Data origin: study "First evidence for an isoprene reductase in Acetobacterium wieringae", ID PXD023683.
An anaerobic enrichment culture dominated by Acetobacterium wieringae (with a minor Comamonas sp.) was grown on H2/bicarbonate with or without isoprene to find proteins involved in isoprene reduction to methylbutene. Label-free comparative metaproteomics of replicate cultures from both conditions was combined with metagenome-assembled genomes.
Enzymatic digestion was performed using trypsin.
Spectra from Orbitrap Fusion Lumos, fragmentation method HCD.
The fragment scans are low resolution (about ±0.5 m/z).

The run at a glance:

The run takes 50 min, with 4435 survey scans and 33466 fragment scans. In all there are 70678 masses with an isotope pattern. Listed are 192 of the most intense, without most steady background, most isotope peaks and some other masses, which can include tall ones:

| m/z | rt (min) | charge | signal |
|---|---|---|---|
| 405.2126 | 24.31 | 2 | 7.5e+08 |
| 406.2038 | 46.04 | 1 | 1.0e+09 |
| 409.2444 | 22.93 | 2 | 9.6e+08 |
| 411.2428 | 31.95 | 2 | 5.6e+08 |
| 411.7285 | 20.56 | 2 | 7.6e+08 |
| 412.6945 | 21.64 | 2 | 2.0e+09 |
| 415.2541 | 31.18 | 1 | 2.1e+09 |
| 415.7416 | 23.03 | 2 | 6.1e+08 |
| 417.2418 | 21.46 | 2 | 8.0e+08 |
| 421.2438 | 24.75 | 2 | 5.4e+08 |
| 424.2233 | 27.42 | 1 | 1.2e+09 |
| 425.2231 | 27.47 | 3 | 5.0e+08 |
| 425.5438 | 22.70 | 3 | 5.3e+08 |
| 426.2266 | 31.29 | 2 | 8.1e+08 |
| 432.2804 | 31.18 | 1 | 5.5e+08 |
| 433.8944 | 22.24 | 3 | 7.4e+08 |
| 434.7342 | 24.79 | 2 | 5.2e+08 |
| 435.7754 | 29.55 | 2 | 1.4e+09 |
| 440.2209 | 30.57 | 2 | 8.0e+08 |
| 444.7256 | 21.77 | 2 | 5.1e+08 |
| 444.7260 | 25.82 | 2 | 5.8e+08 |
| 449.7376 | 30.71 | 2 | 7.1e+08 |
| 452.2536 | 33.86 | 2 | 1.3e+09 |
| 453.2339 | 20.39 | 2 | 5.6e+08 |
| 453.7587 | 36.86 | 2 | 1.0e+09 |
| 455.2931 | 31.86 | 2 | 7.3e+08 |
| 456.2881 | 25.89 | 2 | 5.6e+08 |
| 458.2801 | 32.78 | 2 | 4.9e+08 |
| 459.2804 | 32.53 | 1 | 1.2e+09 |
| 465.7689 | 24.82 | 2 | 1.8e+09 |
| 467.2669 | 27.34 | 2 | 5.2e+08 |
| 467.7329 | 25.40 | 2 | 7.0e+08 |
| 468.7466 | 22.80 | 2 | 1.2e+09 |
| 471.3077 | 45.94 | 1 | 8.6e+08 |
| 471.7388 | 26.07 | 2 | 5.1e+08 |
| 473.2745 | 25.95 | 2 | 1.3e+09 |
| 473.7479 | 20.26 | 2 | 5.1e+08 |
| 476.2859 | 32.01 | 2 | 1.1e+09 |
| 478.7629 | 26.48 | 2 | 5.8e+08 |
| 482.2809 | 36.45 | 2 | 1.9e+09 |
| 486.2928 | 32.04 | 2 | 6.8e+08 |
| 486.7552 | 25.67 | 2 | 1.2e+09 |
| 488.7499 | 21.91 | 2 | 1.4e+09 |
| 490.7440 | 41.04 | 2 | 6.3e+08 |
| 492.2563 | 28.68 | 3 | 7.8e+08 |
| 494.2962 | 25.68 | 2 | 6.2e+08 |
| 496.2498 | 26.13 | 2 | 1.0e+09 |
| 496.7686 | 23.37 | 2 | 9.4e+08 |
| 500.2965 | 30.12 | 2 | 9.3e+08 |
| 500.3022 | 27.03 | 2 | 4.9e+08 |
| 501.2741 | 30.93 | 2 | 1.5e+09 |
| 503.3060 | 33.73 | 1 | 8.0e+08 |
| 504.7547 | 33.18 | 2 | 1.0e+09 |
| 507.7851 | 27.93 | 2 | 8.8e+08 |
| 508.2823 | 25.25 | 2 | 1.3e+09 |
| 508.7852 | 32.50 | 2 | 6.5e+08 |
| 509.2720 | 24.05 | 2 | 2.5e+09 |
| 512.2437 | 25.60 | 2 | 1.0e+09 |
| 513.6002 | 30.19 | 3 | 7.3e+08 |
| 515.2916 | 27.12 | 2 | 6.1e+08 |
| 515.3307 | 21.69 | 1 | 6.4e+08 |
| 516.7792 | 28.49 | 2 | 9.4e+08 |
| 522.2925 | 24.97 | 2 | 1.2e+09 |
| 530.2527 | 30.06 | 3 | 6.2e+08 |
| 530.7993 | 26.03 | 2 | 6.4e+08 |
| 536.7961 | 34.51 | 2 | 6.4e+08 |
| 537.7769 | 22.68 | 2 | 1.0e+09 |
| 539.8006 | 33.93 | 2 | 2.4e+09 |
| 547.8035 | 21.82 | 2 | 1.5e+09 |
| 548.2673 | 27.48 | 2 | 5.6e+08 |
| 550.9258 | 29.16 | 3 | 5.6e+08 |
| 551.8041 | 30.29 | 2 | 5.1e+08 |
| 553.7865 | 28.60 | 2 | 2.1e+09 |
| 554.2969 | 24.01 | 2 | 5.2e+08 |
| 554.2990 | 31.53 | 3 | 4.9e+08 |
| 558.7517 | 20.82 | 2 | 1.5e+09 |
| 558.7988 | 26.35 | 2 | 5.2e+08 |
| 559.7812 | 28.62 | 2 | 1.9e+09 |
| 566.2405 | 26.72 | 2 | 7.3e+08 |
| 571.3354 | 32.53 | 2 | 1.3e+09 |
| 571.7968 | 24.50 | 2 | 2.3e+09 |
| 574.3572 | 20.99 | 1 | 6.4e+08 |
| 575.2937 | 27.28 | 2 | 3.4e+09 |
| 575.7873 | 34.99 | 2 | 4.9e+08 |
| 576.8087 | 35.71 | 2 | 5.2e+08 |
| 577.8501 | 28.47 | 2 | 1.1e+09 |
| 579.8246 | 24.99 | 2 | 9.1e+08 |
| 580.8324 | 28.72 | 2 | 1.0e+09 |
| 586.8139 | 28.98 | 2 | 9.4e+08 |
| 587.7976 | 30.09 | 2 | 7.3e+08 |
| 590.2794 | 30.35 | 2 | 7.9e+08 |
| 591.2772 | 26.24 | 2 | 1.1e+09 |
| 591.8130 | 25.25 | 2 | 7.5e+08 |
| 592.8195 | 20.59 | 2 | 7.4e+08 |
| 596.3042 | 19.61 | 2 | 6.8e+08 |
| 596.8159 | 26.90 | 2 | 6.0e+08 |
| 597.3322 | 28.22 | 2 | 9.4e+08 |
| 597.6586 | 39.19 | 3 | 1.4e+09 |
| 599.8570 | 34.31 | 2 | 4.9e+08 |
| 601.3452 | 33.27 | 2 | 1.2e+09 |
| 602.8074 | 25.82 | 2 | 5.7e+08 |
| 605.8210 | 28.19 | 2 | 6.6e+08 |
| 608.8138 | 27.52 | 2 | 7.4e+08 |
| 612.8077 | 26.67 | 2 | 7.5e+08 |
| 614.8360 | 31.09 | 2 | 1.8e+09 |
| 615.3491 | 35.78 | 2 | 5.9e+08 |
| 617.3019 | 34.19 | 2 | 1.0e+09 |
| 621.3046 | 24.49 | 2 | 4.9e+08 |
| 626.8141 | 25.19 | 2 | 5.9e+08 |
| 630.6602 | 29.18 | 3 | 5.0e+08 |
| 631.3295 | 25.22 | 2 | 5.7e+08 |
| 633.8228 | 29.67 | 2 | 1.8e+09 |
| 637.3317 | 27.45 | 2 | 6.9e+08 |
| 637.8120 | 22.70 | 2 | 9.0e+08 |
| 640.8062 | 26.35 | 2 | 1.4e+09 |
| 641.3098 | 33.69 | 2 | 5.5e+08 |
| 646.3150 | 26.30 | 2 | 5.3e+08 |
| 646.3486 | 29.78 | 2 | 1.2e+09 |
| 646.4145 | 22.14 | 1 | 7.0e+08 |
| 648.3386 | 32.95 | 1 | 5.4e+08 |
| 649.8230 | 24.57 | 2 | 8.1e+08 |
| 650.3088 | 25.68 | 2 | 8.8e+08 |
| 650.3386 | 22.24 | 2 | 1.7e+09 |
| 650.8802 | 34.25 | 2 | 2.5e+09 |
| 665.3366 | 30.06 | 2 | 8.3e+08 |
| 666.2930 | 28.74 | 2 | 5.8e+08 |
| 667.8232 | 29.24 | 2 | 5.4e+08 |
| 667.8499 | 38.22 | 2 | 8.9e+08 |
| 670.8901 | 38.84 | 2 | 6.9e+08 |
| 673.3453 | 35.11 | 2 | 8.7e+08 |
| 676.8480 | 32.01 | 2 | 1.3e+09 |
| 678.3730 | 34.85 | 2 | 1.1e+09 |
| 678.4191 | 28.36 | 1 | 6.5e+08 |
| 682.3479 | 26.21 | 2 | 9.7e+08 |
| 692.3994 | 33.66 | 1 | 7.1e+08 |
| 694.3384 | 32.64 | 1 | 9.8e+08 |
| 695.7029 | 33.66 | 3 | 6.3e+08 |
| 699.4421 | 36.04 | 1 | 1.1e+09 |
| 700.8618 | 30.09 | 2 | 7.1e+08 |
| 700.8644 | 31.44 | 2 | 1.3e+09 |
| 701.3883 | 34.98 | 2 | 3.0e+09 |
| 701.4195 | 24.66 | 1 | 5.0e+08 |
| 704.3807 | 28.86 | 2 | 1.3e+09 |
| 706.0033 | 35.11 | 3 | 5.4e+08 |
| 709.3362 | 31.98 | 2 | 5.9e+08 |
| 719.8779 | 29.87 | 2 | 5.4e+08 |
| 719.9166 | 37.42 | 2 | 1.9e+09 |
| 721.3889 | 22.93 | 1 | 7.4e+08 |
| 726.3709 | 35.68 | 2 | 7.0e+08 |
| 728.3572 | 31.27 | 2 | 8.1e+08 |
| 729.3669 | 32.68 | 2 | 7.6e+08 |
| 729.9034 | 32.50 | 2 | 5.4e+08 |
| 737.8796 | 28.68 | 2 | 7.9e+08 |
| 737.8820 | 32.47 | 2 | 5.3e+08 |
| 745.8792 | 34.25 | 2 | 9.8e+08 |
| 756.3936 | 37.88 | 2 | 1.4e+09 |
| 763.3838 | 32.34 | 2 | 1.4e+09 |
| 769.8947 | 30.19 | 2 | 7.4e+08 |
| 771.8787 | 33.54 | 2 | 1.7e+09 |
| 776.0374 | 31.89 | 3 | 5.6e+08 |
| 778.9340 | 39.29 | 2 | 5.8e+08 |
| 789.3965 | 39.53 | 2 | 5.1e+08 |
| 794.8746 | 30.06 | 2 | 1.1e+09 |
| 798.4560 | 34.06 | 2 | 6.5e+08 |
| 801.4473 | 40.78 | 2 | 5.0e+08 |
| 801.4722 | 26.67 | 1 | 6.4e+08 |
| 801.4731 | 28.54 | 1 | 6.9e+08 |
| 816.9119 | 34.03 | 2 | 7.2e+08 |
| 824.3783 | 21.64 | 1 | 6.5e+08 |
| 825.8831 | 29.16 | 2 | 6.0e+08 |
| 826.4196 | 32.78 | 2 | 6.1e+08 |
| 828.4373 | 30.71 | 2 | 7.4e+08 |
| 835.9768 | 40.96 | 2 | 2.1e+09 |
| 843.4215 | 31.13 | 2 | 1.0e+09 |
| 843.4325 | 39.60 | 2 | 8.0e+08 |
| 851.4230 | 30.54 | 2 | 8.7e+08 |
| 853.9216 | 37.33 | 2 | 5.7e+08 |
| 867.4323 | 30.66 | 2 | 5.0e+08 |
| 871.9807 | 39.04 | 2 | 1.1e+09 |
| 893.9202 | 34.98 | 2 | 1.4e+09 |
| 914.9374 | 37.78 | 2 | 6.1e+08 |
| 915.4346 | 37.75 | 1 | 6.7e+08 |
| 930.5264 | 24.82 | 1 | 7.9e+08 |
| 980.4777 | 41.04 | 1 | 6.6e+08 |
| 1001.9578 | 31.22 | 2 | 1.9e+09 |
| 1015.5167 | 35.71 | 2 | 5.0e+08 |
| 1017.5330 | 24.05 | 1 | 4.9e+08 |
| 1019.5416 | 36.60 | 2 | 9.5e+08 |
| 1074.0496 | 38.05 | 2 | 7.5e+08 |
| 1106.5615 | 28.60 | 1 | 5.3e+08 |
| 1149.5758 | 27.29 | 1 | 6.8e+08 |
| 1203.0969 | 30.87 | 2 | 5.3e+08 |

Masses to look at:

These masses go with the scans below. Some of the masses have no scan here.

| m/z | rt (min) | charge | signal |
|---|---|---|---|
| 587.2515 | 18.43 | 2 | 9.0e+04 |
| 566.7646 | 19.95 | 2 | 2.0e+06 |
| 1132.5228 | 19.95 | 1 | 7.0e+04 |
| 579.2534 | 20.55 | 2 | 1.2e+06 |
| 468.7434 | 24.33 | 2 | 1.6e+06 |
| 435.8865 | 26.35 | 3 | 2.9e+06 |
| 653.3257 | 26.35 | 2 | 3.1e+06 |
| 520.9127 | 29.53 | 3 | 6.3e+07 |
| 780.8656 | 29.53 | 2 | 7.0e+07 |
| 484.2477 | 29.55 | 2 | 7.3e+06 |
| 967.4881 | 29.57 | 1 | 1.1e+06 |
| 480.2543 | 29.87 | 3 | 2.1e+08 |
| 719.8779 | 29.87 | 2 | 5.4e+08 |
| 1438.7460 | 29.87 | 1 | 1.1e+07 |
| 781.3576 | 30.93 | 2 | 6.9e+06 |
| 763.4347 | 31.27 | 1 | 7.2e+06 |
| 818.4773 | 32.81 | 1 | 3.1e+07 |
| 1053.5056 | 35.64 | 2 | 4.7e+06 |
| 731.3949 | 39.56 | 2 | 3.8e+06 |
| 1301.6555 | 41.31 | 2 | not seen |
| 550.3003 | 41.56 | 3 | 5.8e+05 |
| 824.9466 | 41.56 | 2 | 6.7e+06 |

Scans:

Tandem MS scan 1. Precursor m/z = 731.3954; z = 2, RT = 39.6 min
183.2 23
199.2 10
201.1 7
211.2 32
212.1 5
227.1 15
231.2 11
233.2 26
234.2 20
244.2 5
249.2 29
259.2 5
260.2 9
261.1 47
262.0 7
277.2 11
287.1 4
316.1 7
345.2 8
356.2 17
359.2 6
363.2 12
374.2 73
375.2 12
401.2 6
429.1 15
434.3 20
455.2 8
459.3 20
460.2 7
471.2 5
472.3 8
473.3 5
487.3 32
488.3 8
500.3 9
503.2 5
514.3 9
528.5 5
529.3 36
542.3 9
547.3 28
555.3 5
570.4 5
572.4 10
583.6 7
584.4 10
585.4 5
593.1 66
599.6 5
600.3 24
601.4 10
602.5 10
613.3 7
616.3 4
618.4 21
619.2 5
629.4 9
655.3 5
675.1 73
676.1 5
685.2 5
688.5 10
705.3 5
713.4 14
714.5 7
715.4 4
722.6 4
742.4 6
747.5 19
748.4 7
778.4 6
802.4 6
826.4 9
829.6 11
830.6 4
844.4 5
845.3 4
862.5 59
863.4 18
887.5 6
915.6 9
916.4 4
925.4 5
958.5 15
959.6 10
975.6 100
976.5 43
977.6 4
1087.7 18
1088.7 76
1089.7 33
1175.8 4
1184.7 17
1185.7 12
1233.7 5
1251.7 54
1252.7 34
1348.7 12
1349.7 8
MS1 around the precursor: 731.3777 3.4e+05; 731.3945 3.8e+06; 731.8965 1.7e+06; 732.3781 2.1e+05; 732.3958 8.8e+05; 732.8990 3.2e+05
Likeliest peptide: LPYIIDEALAESK (confident)
Fragment ions: a2 183.2, b2 211.2, y2 234.2, y3-H2O 345.2, b3-H2O 356.2, y3 363.2, b3 374.2, b3 M+1 375.2, y4 434.3, a4 459.3, b4 487.3, y5 547.3, a5 572.4, b5 600.3, b5 M+1 601.4, y6 618.4, y6 M+1 619.2, y12++ 675.1, b6 715.4, precursor-H2O++ 722.6, y7 747.5, y7 M+1 748.4, b7-H2O 826.4, y8 862.5, y8 M+1 863.4, b8 915.6, b8 M+1 916.4, y9-NH3 958.5, y9-NH3 M+1 959.6, y9 975.6, y9 M+1 976.5, y10 1088.7, y10 M+1 1089.7, y11-H2O 1233.7, y11 1251.7, y11 M+1 1252.7, y12 1348.7, y12 M+1 1349.7

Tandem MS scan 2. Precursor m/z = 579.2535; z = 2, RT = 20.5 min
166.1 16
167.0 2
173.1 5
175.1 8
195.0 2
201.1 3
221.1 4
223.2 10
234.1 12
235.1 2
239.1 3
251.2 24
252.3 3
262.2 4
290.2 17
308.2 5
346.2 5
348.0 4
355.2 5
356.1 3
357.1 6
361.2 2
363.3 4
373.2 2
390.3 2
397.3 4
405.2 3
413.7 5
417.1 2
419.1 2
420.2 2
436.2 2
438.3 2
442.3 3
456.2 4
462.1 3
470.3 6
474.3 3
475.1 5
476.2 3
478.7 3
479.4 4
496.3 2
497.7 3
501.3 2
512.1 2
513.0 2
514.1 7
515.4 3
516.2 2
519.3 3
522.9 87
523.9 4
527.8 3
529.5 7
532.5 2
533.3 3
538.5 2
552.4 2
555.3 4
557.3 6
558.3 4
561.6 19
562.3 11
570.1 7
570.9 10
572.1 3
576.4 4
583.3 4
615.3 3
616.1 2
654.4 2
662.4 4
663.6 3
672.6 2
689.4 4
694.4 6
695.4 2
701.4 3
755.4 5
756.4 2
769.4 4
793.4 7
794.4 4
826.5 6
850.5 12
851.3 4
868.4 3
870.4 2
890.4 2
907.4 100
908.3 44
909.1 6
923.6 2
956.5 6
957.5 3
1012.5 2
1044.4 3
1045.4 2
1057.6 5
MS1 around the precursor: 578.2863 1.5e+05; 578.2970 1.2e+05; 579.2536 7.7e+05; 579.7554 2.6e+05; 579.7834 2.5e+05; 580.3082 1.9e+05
Likeliest peptide: IHGGMEQDDR (confident)
Fragment ions: y1 175.1, a2 223.2, b2-NH3 234.1, b2 251.2, y2 or b3-H2O 290.2, b3 308.2, y3 405.2, b5 496.3, y9++ 522.9, y4 533.3, y5 662.4, y7 850.5, b8 868.4, y8 907.4, y8 M+1 908.3, y9 1044.4

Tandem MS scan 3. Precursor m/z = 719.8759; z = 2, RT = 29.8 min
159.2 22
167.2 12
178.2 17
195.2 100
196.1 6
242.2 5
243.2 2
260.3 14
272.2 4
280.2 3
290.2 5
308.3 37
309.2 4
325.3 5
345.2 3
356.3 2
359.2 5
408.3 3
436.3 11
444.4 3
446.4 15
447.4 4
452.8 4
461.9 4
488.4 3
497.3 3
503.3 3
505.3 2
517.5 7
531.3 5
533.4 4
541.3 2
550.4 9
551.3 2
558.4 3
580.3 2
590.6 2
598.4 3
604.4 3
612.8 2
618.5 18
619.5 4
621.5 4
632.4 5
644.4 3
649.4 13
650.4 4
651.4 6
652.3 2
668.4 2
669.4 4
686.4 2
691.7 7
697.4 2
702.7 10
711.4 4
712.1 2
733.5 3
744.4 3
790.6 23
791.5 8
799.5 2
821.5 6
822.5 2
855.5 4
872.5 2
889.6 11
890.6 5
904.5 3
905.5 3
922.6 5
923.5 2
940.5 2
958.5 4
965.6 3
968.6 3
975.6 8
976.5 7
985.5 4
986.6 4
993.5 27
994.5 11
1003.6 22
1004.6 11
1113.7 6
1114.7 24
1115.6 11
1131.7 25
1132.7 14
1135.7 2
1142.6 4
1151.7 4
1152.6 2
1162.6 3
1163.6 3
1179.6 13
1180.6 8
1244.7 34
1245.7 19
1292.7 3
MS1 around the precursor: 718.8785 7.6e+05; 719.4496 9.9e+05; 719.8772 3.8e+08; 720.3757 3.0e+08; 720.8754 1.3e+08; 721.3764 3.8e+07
Likeliest peptide: GHIQNVGDTAWIK (confident)
Fragment ions: Imm-W 159.2, a2 167.2, b2-NH3 178.2, b2 195.2, y2-H2O 242.2, y2 260.3, a3 280.2, b3-H2O 290.2, b3 308.3, a4 408.3, b4 436.3, y3 446.4, y3 M+1 447.4, y4 517.5, b5-NH3 533.4, b5 550.4, b5 M+1 551.3, y5 618.5, y5 M+1 619.5, a6 621.5, b6-NH3 632.4, b6 649.4, b6 M+1 650.4, y6 733.5, y7 790.6, y7 M+1 791.5, b8 821.5, b8 M+1 822.5, y8 889.6, y8 M+1 890.6, b9-H2O 904.5, b9 922.6, b9 M+1 923.5, a10 965.6, b10-H2O 975.6, y9-H2O 985.5, y9-NH3 986.6, b10 993.5, b10 M+1 994.5, y9 1003.6, y9 M+1 1004.6, y10-H2O 1113.7, y10-NH3 1114.7, y10-NH3 M+1 1115.6, y10 1131.7, y10 M+1 1132.7, a11 1151.7, b11-NH3 1162.6, b11 1179.6, b11 M+1 1180.6, y11 1244.7, y11 M+1 1245.7, b12 1292.7

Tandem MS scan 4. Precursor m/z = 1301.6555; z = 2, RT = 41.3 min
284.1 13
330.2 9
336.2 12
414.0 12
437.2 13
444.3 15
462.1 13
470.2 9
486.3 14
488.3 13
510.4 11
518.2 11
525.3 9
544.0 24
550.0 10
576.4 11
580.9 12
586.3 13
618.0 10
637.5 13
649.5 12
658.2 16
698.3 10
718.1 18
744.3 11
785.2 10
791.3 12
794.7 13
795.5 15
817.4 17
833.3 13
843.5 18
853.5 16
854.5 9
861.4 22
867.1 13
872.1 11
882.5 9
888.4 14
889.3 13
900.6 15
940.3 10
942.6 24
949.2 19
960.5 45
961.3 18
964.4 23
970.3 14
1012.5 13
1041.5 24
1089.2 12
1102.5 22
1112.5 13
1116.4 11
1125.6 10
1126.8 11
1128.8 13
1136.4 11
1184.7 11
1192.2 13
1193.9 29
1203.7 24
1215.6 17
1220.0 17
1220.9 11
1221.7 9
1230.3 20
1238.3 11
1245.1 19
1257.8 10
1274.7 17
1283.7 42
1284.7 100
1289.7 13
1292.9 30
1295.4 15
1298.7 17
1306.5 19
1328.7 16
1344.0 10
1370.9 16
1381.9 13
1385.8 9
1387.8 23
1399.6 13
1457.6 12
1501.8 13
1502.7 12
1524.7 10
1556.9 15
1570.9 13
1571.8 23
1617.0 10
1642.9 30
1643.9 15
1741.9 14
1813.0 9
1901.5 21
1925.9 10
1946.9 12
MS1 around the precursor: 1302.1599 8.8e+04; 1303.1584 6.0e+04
Likeliest peptide: YTDEGASHVAAIIAGNLETLNEVSK (confident)
Fragment ions: y4-H2O 444.3, y5 576.4, b8 861.4, b9 960.5, b9 M+1 961.3, b11 1102.5, y11 1203.7, b12 1215.6, y12 1274.7, precursor-H2O++ 1292.9, b13 1328.7, y13 1387.8, b14 1399.6, b16 1570.9, y15 1571.8, y16 1642.9, y16 M+1 1643.9, y17 1741.9, b18 1813.0

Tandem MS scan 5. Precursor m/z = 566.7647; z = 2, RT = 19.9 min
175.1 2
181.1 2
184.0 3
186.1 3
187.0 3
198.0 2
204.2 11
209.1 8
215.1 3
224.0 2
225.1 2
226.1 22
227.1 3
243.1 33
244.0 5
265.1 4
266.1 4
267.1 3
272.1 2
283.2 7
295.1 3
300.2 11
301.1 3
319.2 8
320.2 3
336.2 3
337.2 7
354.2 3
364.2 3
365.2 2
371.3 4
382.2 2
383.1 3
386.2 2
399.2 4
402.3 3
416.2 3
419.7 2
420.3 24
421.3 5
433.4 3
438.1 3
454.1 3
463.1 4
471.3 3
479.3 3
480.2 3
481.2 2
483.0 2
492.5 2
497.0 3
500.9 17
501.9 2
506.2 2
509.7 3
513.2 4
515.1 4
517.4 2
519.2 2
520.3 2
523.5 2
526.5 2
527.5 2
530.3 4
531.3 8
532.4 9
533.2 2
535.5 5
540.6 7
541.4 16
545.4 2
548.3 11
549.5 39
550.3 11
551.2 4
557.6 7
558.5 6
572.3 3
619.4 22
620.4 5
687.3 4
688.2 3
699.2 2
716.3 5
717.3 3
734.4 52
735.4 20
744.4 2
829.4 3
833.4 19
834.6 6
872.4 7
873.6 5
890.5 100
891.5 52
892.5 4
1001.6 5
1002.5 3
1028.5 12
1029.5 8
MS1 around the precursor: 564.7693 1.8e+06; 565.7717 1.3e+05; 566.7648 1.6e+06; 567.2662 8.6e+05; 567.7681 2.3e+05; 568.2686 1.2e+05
Likeliest peptide: NQGVDAQTDGK (confident)
Fragment ions: y2-H2O 186.1, y2 204.2, a2 215.1, b2-NH3 226.1, b2 243.1, a3 272.1, b3-NH3 283.2, b3 300.2, y3 319.2, a4 371.3, b4-NH3 382.2, b4 399.2, y4-H2O 402.3, y4 420.3, y4 M+1 421.3, y10-H2O++ 500.9, y5-H2O 530.3, y5-NH3 531.3, y5 548.3, y6 619.4, y6 M+1 620.4, y7-H2O 716.3, y7 734.4, y7 M+1 735.4, y8 833.4, y8 M+1 834.6, y9-H2O 872.4, y9 890.5, y9 M+1 891.5

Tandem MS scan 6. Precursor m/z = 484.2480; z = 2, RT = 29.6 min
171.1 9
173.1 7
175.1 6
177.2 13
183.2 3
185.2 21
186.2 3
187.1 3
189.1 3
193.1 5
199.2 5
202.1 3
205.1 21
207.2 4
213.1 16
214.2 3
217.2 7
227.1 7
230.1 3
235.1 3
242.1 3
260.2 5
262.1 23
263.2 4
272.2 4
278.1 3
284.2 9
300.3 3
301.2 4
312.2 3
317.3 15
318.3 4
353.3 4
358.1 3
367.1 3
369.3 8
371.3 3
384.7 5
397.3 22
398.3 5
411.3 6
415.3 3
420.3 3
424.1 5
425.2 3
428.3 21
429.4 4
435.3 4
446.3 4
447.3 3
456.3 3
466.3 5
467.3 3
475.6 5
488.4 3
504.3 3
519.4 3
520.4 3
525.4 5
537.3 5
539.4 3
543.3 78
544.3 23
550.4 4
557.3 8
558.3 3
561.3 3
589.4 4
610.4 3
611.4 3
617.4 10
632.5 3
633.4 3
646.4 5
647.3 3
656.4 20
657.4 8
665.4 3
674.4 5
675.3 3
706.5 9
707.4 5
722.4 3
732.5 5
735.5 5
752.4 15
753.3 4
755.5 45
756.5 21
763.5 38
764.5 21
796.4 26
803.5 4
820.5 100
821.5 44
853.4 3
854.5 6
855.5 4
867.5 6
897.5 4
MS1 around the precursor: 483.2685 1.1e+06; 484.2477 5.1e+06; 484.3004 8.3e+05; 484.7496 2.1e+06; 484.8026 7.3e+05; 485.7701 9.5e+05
Likeliest peptide: FGGYPEGLK (confident)
Fragment ions: a2 177.2, b2-H2O 187.1, b2 205.1, y2 260.2, b3 262.1, y3-NH3 300.3, y3 317.3, a4 397.3, y4-H2O 428.3, y4 446.3, b5-H2O 504.3, y5-H2O 525.4, y5 543.3, y5 M+1 544.3, b6-H2O 633.4, y6 706.5, y6 M+1 707.4, y7 763.5, y7 M+1 764.5, y8 820.5

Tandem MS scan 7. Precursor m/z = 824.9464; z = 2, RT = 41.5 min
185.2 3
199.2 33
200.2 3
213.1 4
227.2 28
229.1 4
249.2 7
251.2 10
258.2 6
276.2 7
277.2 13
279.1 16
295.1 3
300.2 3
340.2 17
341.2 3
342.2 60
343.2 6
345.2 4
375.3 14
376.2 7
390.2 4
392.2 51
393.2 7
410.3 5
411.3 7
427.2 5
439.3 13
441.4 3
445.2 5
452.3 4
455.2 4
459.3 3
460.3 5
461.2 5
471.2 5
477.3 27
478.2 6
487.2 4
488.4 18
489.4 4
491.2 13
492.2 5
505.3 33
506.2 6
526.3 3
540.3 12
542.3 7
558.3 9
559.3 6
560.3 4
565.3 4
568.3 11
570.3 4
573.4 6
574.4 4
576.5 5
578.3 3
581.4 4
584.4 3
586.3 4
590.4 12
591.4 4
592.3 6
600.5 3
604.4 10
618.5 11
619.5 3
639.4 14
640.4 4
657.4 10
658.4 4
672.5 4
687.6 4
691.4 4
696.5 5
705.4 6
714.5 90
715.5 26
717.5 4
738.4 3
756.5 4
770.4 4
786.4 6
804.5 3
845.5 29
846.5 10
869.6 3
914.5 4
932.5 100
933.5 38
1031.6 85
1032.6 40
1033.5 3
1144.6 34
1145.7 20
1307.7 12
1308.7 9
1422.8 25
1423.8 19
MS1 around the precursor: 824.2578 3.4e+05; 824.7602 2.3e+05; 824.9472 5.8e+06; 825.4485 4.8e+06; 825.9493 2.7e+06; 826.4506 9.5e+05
Likeliest peptide: LLDYLVSMPELVEK (confident)
Fragment ions: a2 199.2, b2 227.2, y2-H2O 258.2, y2 276.2, b3 342.2, y3 375.3, a4 477.3, b4-H2O 487.2, y4 488.4, y4 M+1 489.4, b4 505.3, b4 M+1 506.2, a5 590.4, b5 618.5, b5 M+1 619.5, y6-H2O 696.5, y6 714.5, y6 M+1 715.5, b6 717.5, b7-H2O 786.4, b7 804.5, y7 845.5, y7 M+1 846.5, y8-H2O 914.5, y8 932.5, y8 M+1 933.5, y9 1031.6, y10 1144.6, y10 M+1 1145.7, y11 1307.7, y11 M+1 1308.7, y12 1422.8, y12 M+1 1423.8

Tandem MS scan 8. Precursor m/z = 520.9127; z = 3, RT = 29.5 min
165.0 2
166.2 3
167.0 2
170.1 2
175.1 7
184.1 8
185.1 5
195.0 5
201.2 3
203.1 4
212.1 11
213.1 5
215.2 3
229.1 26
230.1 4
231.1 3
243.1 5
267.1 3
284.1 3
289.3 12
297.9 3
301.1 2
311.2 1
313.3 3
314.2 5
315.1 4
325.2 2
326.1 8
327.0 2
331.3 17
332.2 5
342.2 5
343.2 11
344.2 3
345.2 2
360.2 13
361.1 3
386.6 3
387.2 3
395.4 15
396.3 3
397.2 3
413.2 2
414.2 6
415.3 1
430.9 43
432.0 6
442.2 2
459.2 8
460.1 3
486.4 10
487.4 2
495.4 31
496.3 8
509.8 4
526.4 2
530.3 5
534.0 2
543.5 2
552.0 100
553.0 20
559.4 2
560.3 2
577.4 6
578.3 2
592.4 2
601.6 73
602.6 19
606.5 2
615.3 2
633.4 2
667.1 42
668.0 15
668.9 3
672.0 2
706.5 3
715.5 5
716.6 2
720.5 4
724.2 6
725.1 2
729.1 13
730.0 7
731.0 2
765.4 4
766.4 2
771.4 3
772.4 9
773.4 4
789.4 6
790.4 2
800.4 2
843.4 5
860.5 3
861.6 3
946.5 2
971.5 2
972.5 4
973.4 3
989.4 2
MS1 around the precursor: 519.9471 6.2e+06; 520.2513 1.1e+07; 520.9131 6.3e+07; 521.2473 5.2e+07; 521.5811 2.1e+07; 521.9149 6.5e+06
Likeliest peptide: NNMVIEAPDMDRR (confident)
Fragment ions: y1 175.1, a2 201.2, b2-NH3 212.1, b2 229.1, y4++ 289.3, y2-NH3 314.2, y2 331.3, b3-NH3 343.2, b3 360.2, b3 M+1 361.1, y6++ 395.4, y7++ 430.9, b4 459.2, b4 M+1 460.1, y8-H2O++ 486.4, y8++ 495.4, y9++ 552.0, y4 577.4, y4 M+1 578.3, y10++ 601.6, y11++ 667.1, b7 772.4, b7 M+1 773.4, y6 789.4, y6 M+1 790.4, y7 860.5, y8 989.4

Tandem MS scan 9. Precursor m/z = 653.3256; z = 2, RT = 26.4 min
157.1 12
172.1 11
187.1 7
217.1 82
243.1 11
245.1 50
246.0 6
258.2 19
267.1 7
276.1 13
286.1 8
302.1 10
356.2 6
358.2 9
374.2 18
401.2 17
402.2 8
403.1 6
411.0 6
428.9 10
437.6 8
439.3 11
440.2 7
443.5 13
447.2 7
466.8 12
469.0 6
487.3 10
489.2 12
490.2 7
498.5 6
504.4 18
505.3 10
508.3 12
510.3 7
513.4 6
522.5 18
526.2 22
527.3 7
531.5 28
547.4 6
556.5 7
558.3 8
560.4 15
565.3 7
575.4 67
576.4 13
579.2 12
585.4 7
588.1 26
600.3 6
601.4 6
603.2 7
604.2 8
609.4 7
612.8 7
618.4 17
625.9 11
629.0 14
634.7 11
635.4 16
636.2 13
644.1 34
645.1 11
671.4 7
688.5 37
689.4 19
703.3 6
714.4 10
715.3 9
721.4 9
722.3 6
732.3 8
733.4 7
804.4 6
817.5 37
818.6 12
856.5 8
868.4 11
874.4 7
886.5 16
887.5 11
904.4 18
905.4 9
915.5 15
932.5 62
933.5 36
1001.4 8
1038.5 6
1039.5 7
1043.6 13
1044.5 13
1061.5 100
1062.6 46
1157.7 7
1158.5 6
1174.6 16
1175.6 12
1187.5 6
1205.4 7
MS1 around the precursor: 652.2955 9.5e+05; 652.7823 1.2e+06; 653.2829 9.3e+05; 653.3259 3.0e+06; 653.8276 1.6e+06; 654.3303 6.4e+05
Likeliest peptide: MLEDEIANSRK (confident)
Fragment ions: a2 217.1, b2 245.1, b3-H2O 356.2, b3 374.2, y8++ 466.8, y4-NH3 487.3, b4 489.2, y4 504.4, y9++ 531.5, y5 575.4, y5 M+1 576.4, y10++ 588.1, b5-H2O 600.3, b5 618.4, precursor-H2O++ 644.1, y6-NH3 671.4, y6 688.5, y6 M+1 689.4, a6 703.3, y7 817.5, y7 M+1 818.6, y8-NH3 915.5, y8 932.5, y8 M+1 933.5, y9-H2O 1043.6, y9 1061.5, y9 M+1 1062.6, y10-NH3 1157.7, y10-NH3 M+1 1158.5, y10 1174.6, y10 M+1 1175.6

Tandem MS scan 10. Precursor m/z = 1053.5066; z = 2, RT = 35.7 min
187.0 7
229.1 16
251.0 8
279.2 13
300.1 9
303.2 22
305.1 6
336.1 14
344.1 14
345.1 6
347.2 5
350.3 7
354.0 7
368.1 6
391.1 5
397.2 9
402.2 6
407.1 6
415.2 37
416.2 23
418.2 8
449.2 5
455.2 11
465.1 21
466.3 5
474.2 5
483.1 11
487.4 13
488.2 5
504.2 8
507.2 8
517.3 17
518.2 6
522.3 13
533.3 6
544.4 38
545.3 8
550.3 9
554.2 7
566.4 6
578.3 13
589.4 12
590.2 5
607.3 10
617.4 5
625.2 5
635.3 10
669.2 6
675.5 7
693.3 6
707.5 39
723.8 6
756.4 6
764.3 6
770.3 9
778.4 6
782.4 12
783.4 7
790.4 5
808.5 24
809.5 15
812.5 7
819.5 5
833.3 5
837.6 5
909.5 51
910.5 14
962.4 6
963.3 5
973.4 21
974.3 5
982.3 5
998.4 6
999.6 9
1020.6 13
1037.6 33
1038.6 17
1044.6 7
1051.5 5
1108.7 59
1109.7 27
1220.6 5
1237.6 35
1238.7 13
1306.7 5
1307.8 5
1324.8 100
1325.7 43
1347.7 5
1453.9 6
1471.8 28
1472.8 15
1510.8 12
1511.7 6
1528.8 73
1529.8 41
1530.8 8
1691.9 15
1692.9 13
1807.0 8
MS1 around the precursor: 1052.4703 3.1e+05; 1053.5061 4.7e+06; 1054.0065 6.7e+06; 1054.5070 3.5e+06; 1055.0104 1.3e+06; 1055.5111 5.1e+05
Likeliest peptide: ADIDYGFSEAQTTYGAIGVK (confident)
Fragment ions: b2 187.0, b3 300.1, y3 303.2, b4-H2O 397.2, b4 415.2, y5 487.4, y5 M+1 488.2, y6 544.4, y6 M+1 545.3, a5 550.3, b5 578.3, a6 607.3, b6-H2O 617.4, b6 635.3, y7 707.5, b7-H2O 764.3, b7 782.4, b7 M+1 783.4, y8 808.5, y8 M+1 809.5, y9 909.5, y9 M+1 910.5, b9 998.4, y10-NH3 1020.6, y10 1037.6, y10 M+1 1038.6, precursor-H2O++ 1044.6, b10-H2O 1051.5, y11 1108.7, y11 M+1 1109.7, y12-NH3 1220.6, y12 1237.6, y12 M+1 1238.7, y13-H2O 1306.7, y13 1324.8, y13 M+1 1325.7, y14-H2O 1453.9, y14 1471.8, y14 M+1 1472.8, y15-H2O 1510.8, y15 1528.8, y15 M+1 1529.8, y16 1691.9, y16 M+1 1692.9, y17 1807.0

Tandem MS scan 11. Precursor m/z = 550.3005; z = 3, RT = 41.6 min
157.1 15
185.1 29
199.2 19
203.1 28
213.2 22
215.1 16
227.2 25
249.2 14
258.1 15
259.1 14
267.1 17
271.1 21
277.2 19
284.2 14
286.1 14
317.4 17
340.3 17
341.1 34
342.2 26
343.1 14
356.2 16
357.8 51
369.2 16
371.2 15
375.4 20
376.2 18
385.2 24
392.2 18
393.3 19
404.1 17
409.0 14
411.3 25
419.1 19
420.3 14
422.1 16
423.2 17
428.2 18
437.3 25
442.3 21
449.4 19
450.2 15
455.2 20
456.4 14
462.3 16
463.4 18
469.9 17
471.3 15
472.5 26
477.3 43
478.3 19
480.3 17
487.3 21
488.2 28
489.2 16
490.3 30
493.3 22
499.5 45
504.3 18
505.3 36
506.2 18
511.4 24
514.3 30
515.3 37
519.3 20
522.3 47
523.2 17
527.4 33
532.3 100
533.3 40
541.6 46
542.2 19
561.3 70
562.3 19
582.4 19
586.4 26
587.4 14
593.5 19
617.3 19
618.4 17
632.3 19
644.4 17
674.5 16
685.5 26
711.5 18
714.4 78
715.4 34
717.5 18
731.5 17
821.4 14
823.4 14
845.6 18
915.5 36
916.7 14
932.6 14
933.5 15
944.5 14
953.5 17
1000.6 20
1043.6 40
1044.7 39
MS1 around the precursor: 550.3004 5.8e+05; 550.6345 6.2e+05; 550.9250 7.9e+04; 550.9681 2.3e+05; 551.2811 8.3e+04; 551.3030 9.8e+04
Same neutral mass as scan 7, in a different charge state and at about the same time. Recurring here: scan 7's b2, b4, b6, y3, y4, y6, y7 and y8.
Likeliest peptide: LLDYLVSMPELVEK (confident)
Fragment ions: a2 199.2, b2 227.2, y6++ 357.8, y3 375.4, y7++ 423.2, b4-H2O 487.3, y4 488.2, b4 505.3, y5 617.3, y6 714.4, y6 M+1 715.4, b6 717.5, y7 845.6, y8 932.6

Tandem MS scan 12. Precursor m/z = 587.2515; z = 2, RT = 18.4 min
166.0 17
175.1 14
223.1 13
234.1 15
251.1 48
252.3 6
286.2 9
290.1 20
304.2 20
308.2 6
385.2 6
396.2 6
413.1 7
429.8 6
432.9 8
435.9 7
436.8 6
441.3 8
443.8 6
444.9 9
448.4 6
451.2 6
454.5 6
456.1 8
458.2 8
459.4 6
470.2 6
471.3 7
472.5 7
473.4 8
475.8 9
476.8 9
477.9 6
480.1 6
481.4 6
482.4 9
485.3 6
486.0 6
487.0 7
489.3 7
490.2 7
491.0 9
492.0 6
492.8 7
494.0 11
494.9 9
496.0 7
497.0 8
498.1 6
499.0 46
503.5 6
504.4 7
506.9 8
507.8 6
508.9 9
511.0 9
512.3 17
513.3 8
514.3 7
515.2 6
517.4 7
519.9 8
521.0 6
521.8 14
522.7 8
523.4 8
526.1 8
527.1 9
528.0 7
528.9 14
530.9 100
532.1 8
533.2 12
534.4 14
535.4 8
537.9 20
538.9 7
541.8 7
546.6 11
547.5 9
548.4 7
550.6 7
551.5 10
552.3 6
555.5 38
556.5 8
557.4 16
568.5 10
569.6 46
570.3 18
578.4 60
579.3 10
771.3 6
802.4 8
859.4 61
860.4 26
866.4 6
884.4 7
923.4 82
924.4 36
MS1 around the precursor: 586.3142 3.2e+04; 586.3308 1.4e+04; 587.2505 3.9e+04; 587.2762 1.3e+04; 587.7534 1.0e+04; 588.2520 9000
Relative to scan 2, the neutral mass is about 16.00 Da heavier. Shared peaks include that scan's b2, b3, y1 and y4. Shifted by that mass, divided by the ion's charge: that scan's b5 to 512.3, b8 to 884.4, y8 to 923.4, y9++ to 530.9.
Likeliest peptide: IHGGM(+15.99)EQDDR (confident)
Fragment ions: y1 175.1, a2 223.1, b2 251.1, y2 or b3-H2O 290.1, b3 308.2, b5 512.3, y9++ 530.9, y4 533.2, precursor-H2O++ 578.4, b8 884.4, y8 923.4, y8 M+1 924.4

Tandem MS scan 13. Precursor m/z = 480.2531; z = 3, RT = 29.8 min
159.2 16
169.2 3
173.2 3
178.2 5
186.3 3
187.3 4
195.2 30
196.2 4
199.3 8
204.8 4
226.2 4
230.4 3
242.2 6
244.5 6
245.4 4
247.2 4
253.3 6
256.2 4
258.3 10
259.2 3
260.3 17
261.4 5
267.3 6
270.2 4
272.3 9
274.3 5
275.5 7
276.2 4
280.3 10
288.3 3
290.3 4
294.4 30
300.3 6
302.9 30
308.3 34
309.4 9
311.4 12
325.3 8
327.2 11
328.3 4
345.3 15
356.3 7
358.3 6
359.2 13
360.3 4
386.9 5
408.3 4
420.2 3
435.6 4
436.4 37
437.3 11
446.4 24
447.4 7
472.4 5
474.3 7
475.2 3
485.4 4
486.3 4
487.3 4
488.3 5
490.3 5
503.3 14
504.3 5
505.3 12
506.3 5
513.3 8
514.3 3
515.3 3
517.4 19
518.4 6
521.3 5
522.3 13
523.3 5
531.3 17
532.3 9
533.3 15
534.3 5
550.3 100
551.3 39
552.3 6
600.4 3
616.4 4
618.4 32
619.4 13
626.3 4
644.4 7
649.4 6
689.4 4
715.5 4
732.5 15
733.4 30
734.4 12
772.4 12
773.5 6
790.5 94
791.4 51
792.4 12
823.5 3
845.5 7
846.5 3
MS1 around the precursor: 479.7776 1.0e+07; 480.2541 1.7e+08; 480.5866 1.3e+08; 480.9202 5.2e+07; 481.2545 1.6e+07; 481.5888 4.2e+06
Same neutral mass as scan 3, at another charge and at about the same time. Recurring here: scan 3's b5, b6, y2, y3, y4, y5, y6 and y7.
Likeliest peptide: GHIQNVGDTAWIK (confident)
Fragment ions: Imm-W 159.2, b2 195.2, y2 260.3, a3 280.3, b3 308.3, b6++ 325.3, b4 436.4, b4 M+1 437.3, y3 446.4, y3 M+1 447.4, y4 517.4, y4 M+1 518.4, a5 522.3, b5-NH3 533.3, b5-NH3 M+1 534.3, b5 550.3, b5 M+1 551.3, y5-H2O 600.4, y5 618.4, y5 M+1 619.4, b6 649.4, y6 733.4, y6 M+1 734.4, y7-H2O 772.4, y7 790.5, y7 M+1 791.4

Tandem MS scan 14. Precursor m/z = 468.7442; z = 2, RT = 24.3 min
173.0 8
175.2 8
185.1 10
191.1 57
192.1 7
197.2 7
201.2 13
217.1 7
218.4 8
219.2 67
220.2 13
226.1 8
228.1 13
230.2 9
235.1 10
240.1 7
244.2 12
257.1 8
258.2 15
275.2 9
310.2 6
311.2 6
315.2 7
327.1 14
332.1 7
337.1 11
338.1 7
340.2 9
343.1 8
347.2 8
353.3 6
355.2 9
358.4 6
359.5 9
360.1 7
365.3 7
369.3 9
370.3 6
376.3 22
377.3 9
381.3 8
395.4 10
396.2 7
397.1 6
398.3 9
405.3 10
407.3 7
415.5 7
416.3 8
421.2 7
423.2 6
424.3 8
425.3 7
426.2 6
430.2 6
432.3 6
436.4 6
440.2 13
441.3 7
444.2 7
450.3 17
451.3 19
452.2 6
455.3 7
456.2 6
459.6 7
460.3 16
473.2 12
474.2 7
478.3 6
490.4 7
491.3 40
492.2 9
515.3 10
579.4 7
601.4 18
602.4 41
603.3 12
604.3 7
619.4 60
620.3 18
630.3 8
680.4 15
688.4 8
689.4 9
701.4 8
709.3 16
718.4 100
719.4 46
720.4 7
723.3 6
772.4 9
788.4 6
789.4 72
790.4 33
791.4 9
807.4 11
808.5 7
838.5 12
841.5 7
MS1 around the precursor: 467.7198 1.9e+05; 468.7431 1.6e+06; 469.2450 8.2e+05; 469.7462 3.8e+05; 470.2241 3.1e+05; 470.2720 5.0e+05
Likeliest peptide: FAVQDTQK (confident)
Fragment ions: a2 191.1, b2-H2O 201.2, b2 219.2, y2-NH3 258.2, y2 275.2, y3 376.3, y7++ 395.4, y4-H2O 473.2, y4 491.3, y4 M+1 492.2, y5-H2O 601.4, y5-NH3 602.4, y5-NH3 M+1 603.3, y5 619.4, y5 M+1 620.3, y6-NH3 701.4, y6 718.4, y6 M+1 719.4, b7-H2O or y7-NH3 772.4, y7 789.4

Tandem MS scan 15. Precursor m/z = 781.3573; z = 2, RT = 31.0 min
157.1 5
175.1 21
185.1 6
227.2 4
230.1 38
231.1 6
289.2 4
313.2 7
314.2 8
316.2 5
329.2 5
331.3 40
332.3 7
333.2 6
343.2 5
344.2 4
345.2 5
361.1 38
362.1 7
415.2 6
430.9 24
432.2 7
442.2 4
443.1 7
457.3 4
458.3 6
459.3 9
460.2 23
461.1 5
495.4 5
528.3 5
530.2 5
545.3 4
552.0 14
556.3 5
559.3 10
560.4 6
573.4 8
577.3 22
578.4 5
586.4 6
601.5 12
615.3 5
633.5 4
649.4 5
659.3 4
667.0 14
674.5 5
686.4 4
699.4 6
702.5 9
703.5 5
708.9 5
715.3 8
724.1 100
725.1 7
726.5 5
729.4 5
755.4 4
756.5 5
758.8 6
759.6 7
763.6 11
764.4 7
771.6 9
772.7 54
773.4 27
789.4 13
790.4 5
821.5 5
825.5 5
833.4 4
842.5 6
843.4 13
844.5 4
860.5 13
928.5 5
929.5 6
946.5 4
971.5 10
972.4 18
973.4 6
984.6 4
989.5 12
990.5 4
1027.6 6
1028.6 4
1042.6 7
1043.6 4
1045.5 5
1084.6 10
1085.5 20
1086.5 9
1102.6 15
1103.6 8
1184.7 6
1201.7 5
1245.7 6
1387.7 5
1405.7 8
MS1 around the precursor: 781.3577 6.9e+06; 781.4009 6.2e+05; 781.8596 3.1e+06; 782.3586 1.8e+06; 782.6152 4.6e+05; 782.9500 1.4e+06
Compared with scan 8, this peptide measures about 0.98 Da heavier. Shared peaks include that scan's y4, y6, y7, y7++, y8, y9++, y10++ and y11++.
Likeliest peptide: N(+0.98)NMVIEAPDMDRR (probable) / NN(+0.98)MVIEAPDMDRR (unlikely)
Fragment ions for the first candidate: y1 175.1, b2 230.1, y2-H2O 313.2, y2-NH3 314.2, y2 331.3, b3-H2O 343.2, b3 361.1, b3 M+1 362.1, y7++ 430.9, a4 432.2, b4-H2O 442.2, b4-NH3 443.1, b4 460.2, b4 M+1 461.1, a5 545.3, y9++ 552.0, b5-NH3 556.3, y4-H2O 559.3, b5 573.4, y4 577.3, y4 M+1 578.4, y10++ 601.5, y11++ 667.0, b6 702.5, b6 M+1 703.5, y12++ 724.1, b7-H2O 755.4, b7-NH3 756.5, precursor-H2O++ 772.7, y6 789.4, y6 M+1 790.4, y7-NH3 843.4, y7-NH3 M+1 844.5, y7 860.5, y8-H2O 971.5, y8-NH3 972.4, y8-NH3 M+1 973.4, y8 989.5, y8 M+1 990.5, y9-H2O 1084.6, y9-NH3 1085.5, y9-NH3 M+1 1086.5, y9 1102.6, y9 M+1 1103.6, y10-NH3 1184.7, y10 1201.7, b12 1387.7

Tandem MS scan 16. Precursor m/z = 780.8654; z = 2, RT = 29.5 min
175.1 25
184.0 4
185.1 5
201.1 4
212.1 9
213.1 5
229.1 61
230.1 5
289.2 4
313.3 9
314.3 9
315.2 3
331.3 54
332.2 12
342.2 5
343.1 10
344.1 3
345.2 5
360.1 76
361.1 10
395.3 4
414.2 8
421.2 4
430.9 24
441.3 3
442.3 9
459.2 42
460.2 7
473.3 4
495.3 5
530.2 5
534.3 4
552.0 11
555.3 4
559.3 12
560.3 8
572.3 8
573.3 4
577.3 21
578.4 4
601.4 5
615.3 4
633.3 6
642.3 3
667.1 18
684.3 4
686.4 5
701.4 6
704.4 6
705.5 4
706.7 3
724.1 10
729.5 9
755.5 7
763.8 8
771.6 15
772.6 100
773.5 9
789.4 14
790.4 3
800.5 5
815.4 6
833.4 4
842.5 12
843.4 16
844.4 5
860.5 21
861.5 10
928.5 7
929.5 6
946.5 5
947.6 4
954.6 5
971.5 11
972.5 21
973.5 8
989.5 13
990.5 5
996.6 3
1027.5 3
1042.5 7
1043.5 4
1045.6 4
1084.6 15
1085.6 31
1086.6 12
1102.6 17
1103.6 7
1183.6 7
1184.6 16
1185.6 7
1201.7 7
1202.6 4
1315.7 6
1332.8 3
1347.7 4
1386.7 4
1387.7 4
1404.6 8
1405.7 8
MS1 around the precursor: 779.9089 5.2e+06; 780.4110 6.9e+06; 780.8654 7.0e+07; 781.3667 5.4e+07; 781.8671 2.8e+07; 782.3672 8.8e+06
The same neutral mass as scan 8, at another charge and at about the same time. Recurring here: scan 8's y6++, y7, y7++, y8, y8++, y9++, y10++ and y11++.
Likeliest peptide: NNMVIEAPDMDRR (confident)
Fragment ions: y1 175.1, a2 201.1, b2-NH3 212.1, b2 229.1, y2-H2O 313.3, y2-NH3 314.3, y2 331.3, b3-H2O 342.2, b3-NH3 343.1, b3 360.1, b3 M+1 361.1, y6++ 395.3, y7++ 430.9, b4-H2O 441.3, b4-NH3 442.3, b4 459.2, b4 M+1 460.2, y8++ 495.3, y9++ 552.0, b5-NH3 555.3, y4-H2O 559.3, b5 572.3, b5 M+1 573.3, y4 577.3, y4 M+1 578.4, y10++ 601.4, y11++ 667.1, b6-NH3 684.3, b6 701.4, y12++ 724.1, b7-NH3 755.5, y6 789.4, y6 M+1 790.4, y7-H2O 842.5, y7-NH3 843.4, y7-NH3 M+1 844.4, y7 860.5, y7 M+1 861.5, y8-H2O 971.5, y8-NH3 972.5, y8-NH3 M+1 973.5, y8 989.5, y8 M+1 990.5, y9-H2O 1084.6, y9-NH3 1085.6, y9-NH3 M+1 1086.6, y9 1102.6, y9 M+1 1103.6, y10-H2O 1183.6, y10-NH3 1184.6, y10-NH3 M+1 1185.6, y10 1201.7, y11-NH3 1315.7, y11 1332.8, b12 1386.7, b12 M+1 1387.7

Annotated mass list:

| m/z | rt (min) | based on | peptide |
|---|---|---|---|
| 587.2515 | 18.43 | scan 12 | IHGGM(+15.99)EQDDR |
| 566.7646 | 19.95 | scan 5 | NQGVDAQTDGK |
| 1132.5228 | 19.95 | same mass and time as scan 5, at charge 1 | NQGVDAQTDGK |
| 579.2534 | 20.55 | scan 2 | IHGGMEQDDR |
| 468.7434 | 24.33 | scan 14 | FAVQDTQK |
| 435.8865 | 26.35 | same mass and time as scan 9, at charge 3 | MLEDEIANSRK |
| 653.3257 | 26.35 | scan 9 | MLEDEIANSRK |
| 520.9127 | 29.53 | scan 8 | NNMVIEAPDMDRR |
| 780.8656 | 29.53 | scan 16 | NNMVIEAPDMDRR |
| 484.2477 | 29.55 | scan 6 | FGGYPEGLK |
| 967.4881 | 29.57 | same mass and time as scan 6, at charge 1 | FGGYPEGLK |
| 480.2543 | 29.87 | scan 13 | GHIQNVGDTAWIK |
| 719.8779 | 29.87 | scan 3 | GHIQNVGDTAWIK |
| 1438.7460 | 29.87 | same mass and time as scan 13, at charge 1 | GHIQNVGDTAWIK |
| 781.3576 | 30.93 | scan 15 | N(+0.98)NMVIEAPDMDRR (site uncertain) |
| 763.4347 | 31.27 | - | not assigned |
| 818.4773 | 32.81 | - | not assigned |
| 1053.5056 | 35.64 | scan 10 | ADIDYGFSEAQTTYGAIGVK |
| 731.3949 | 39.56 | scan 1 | LPYIIDEALAESK |
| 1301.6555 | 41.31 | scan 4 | YTDEGASHVAAIIAGNLETLNEVSK |
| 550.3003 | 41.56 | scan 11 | LLDYLVSMPELVEK |
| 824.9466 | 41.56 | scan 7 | LLDYLVSMPELVEK |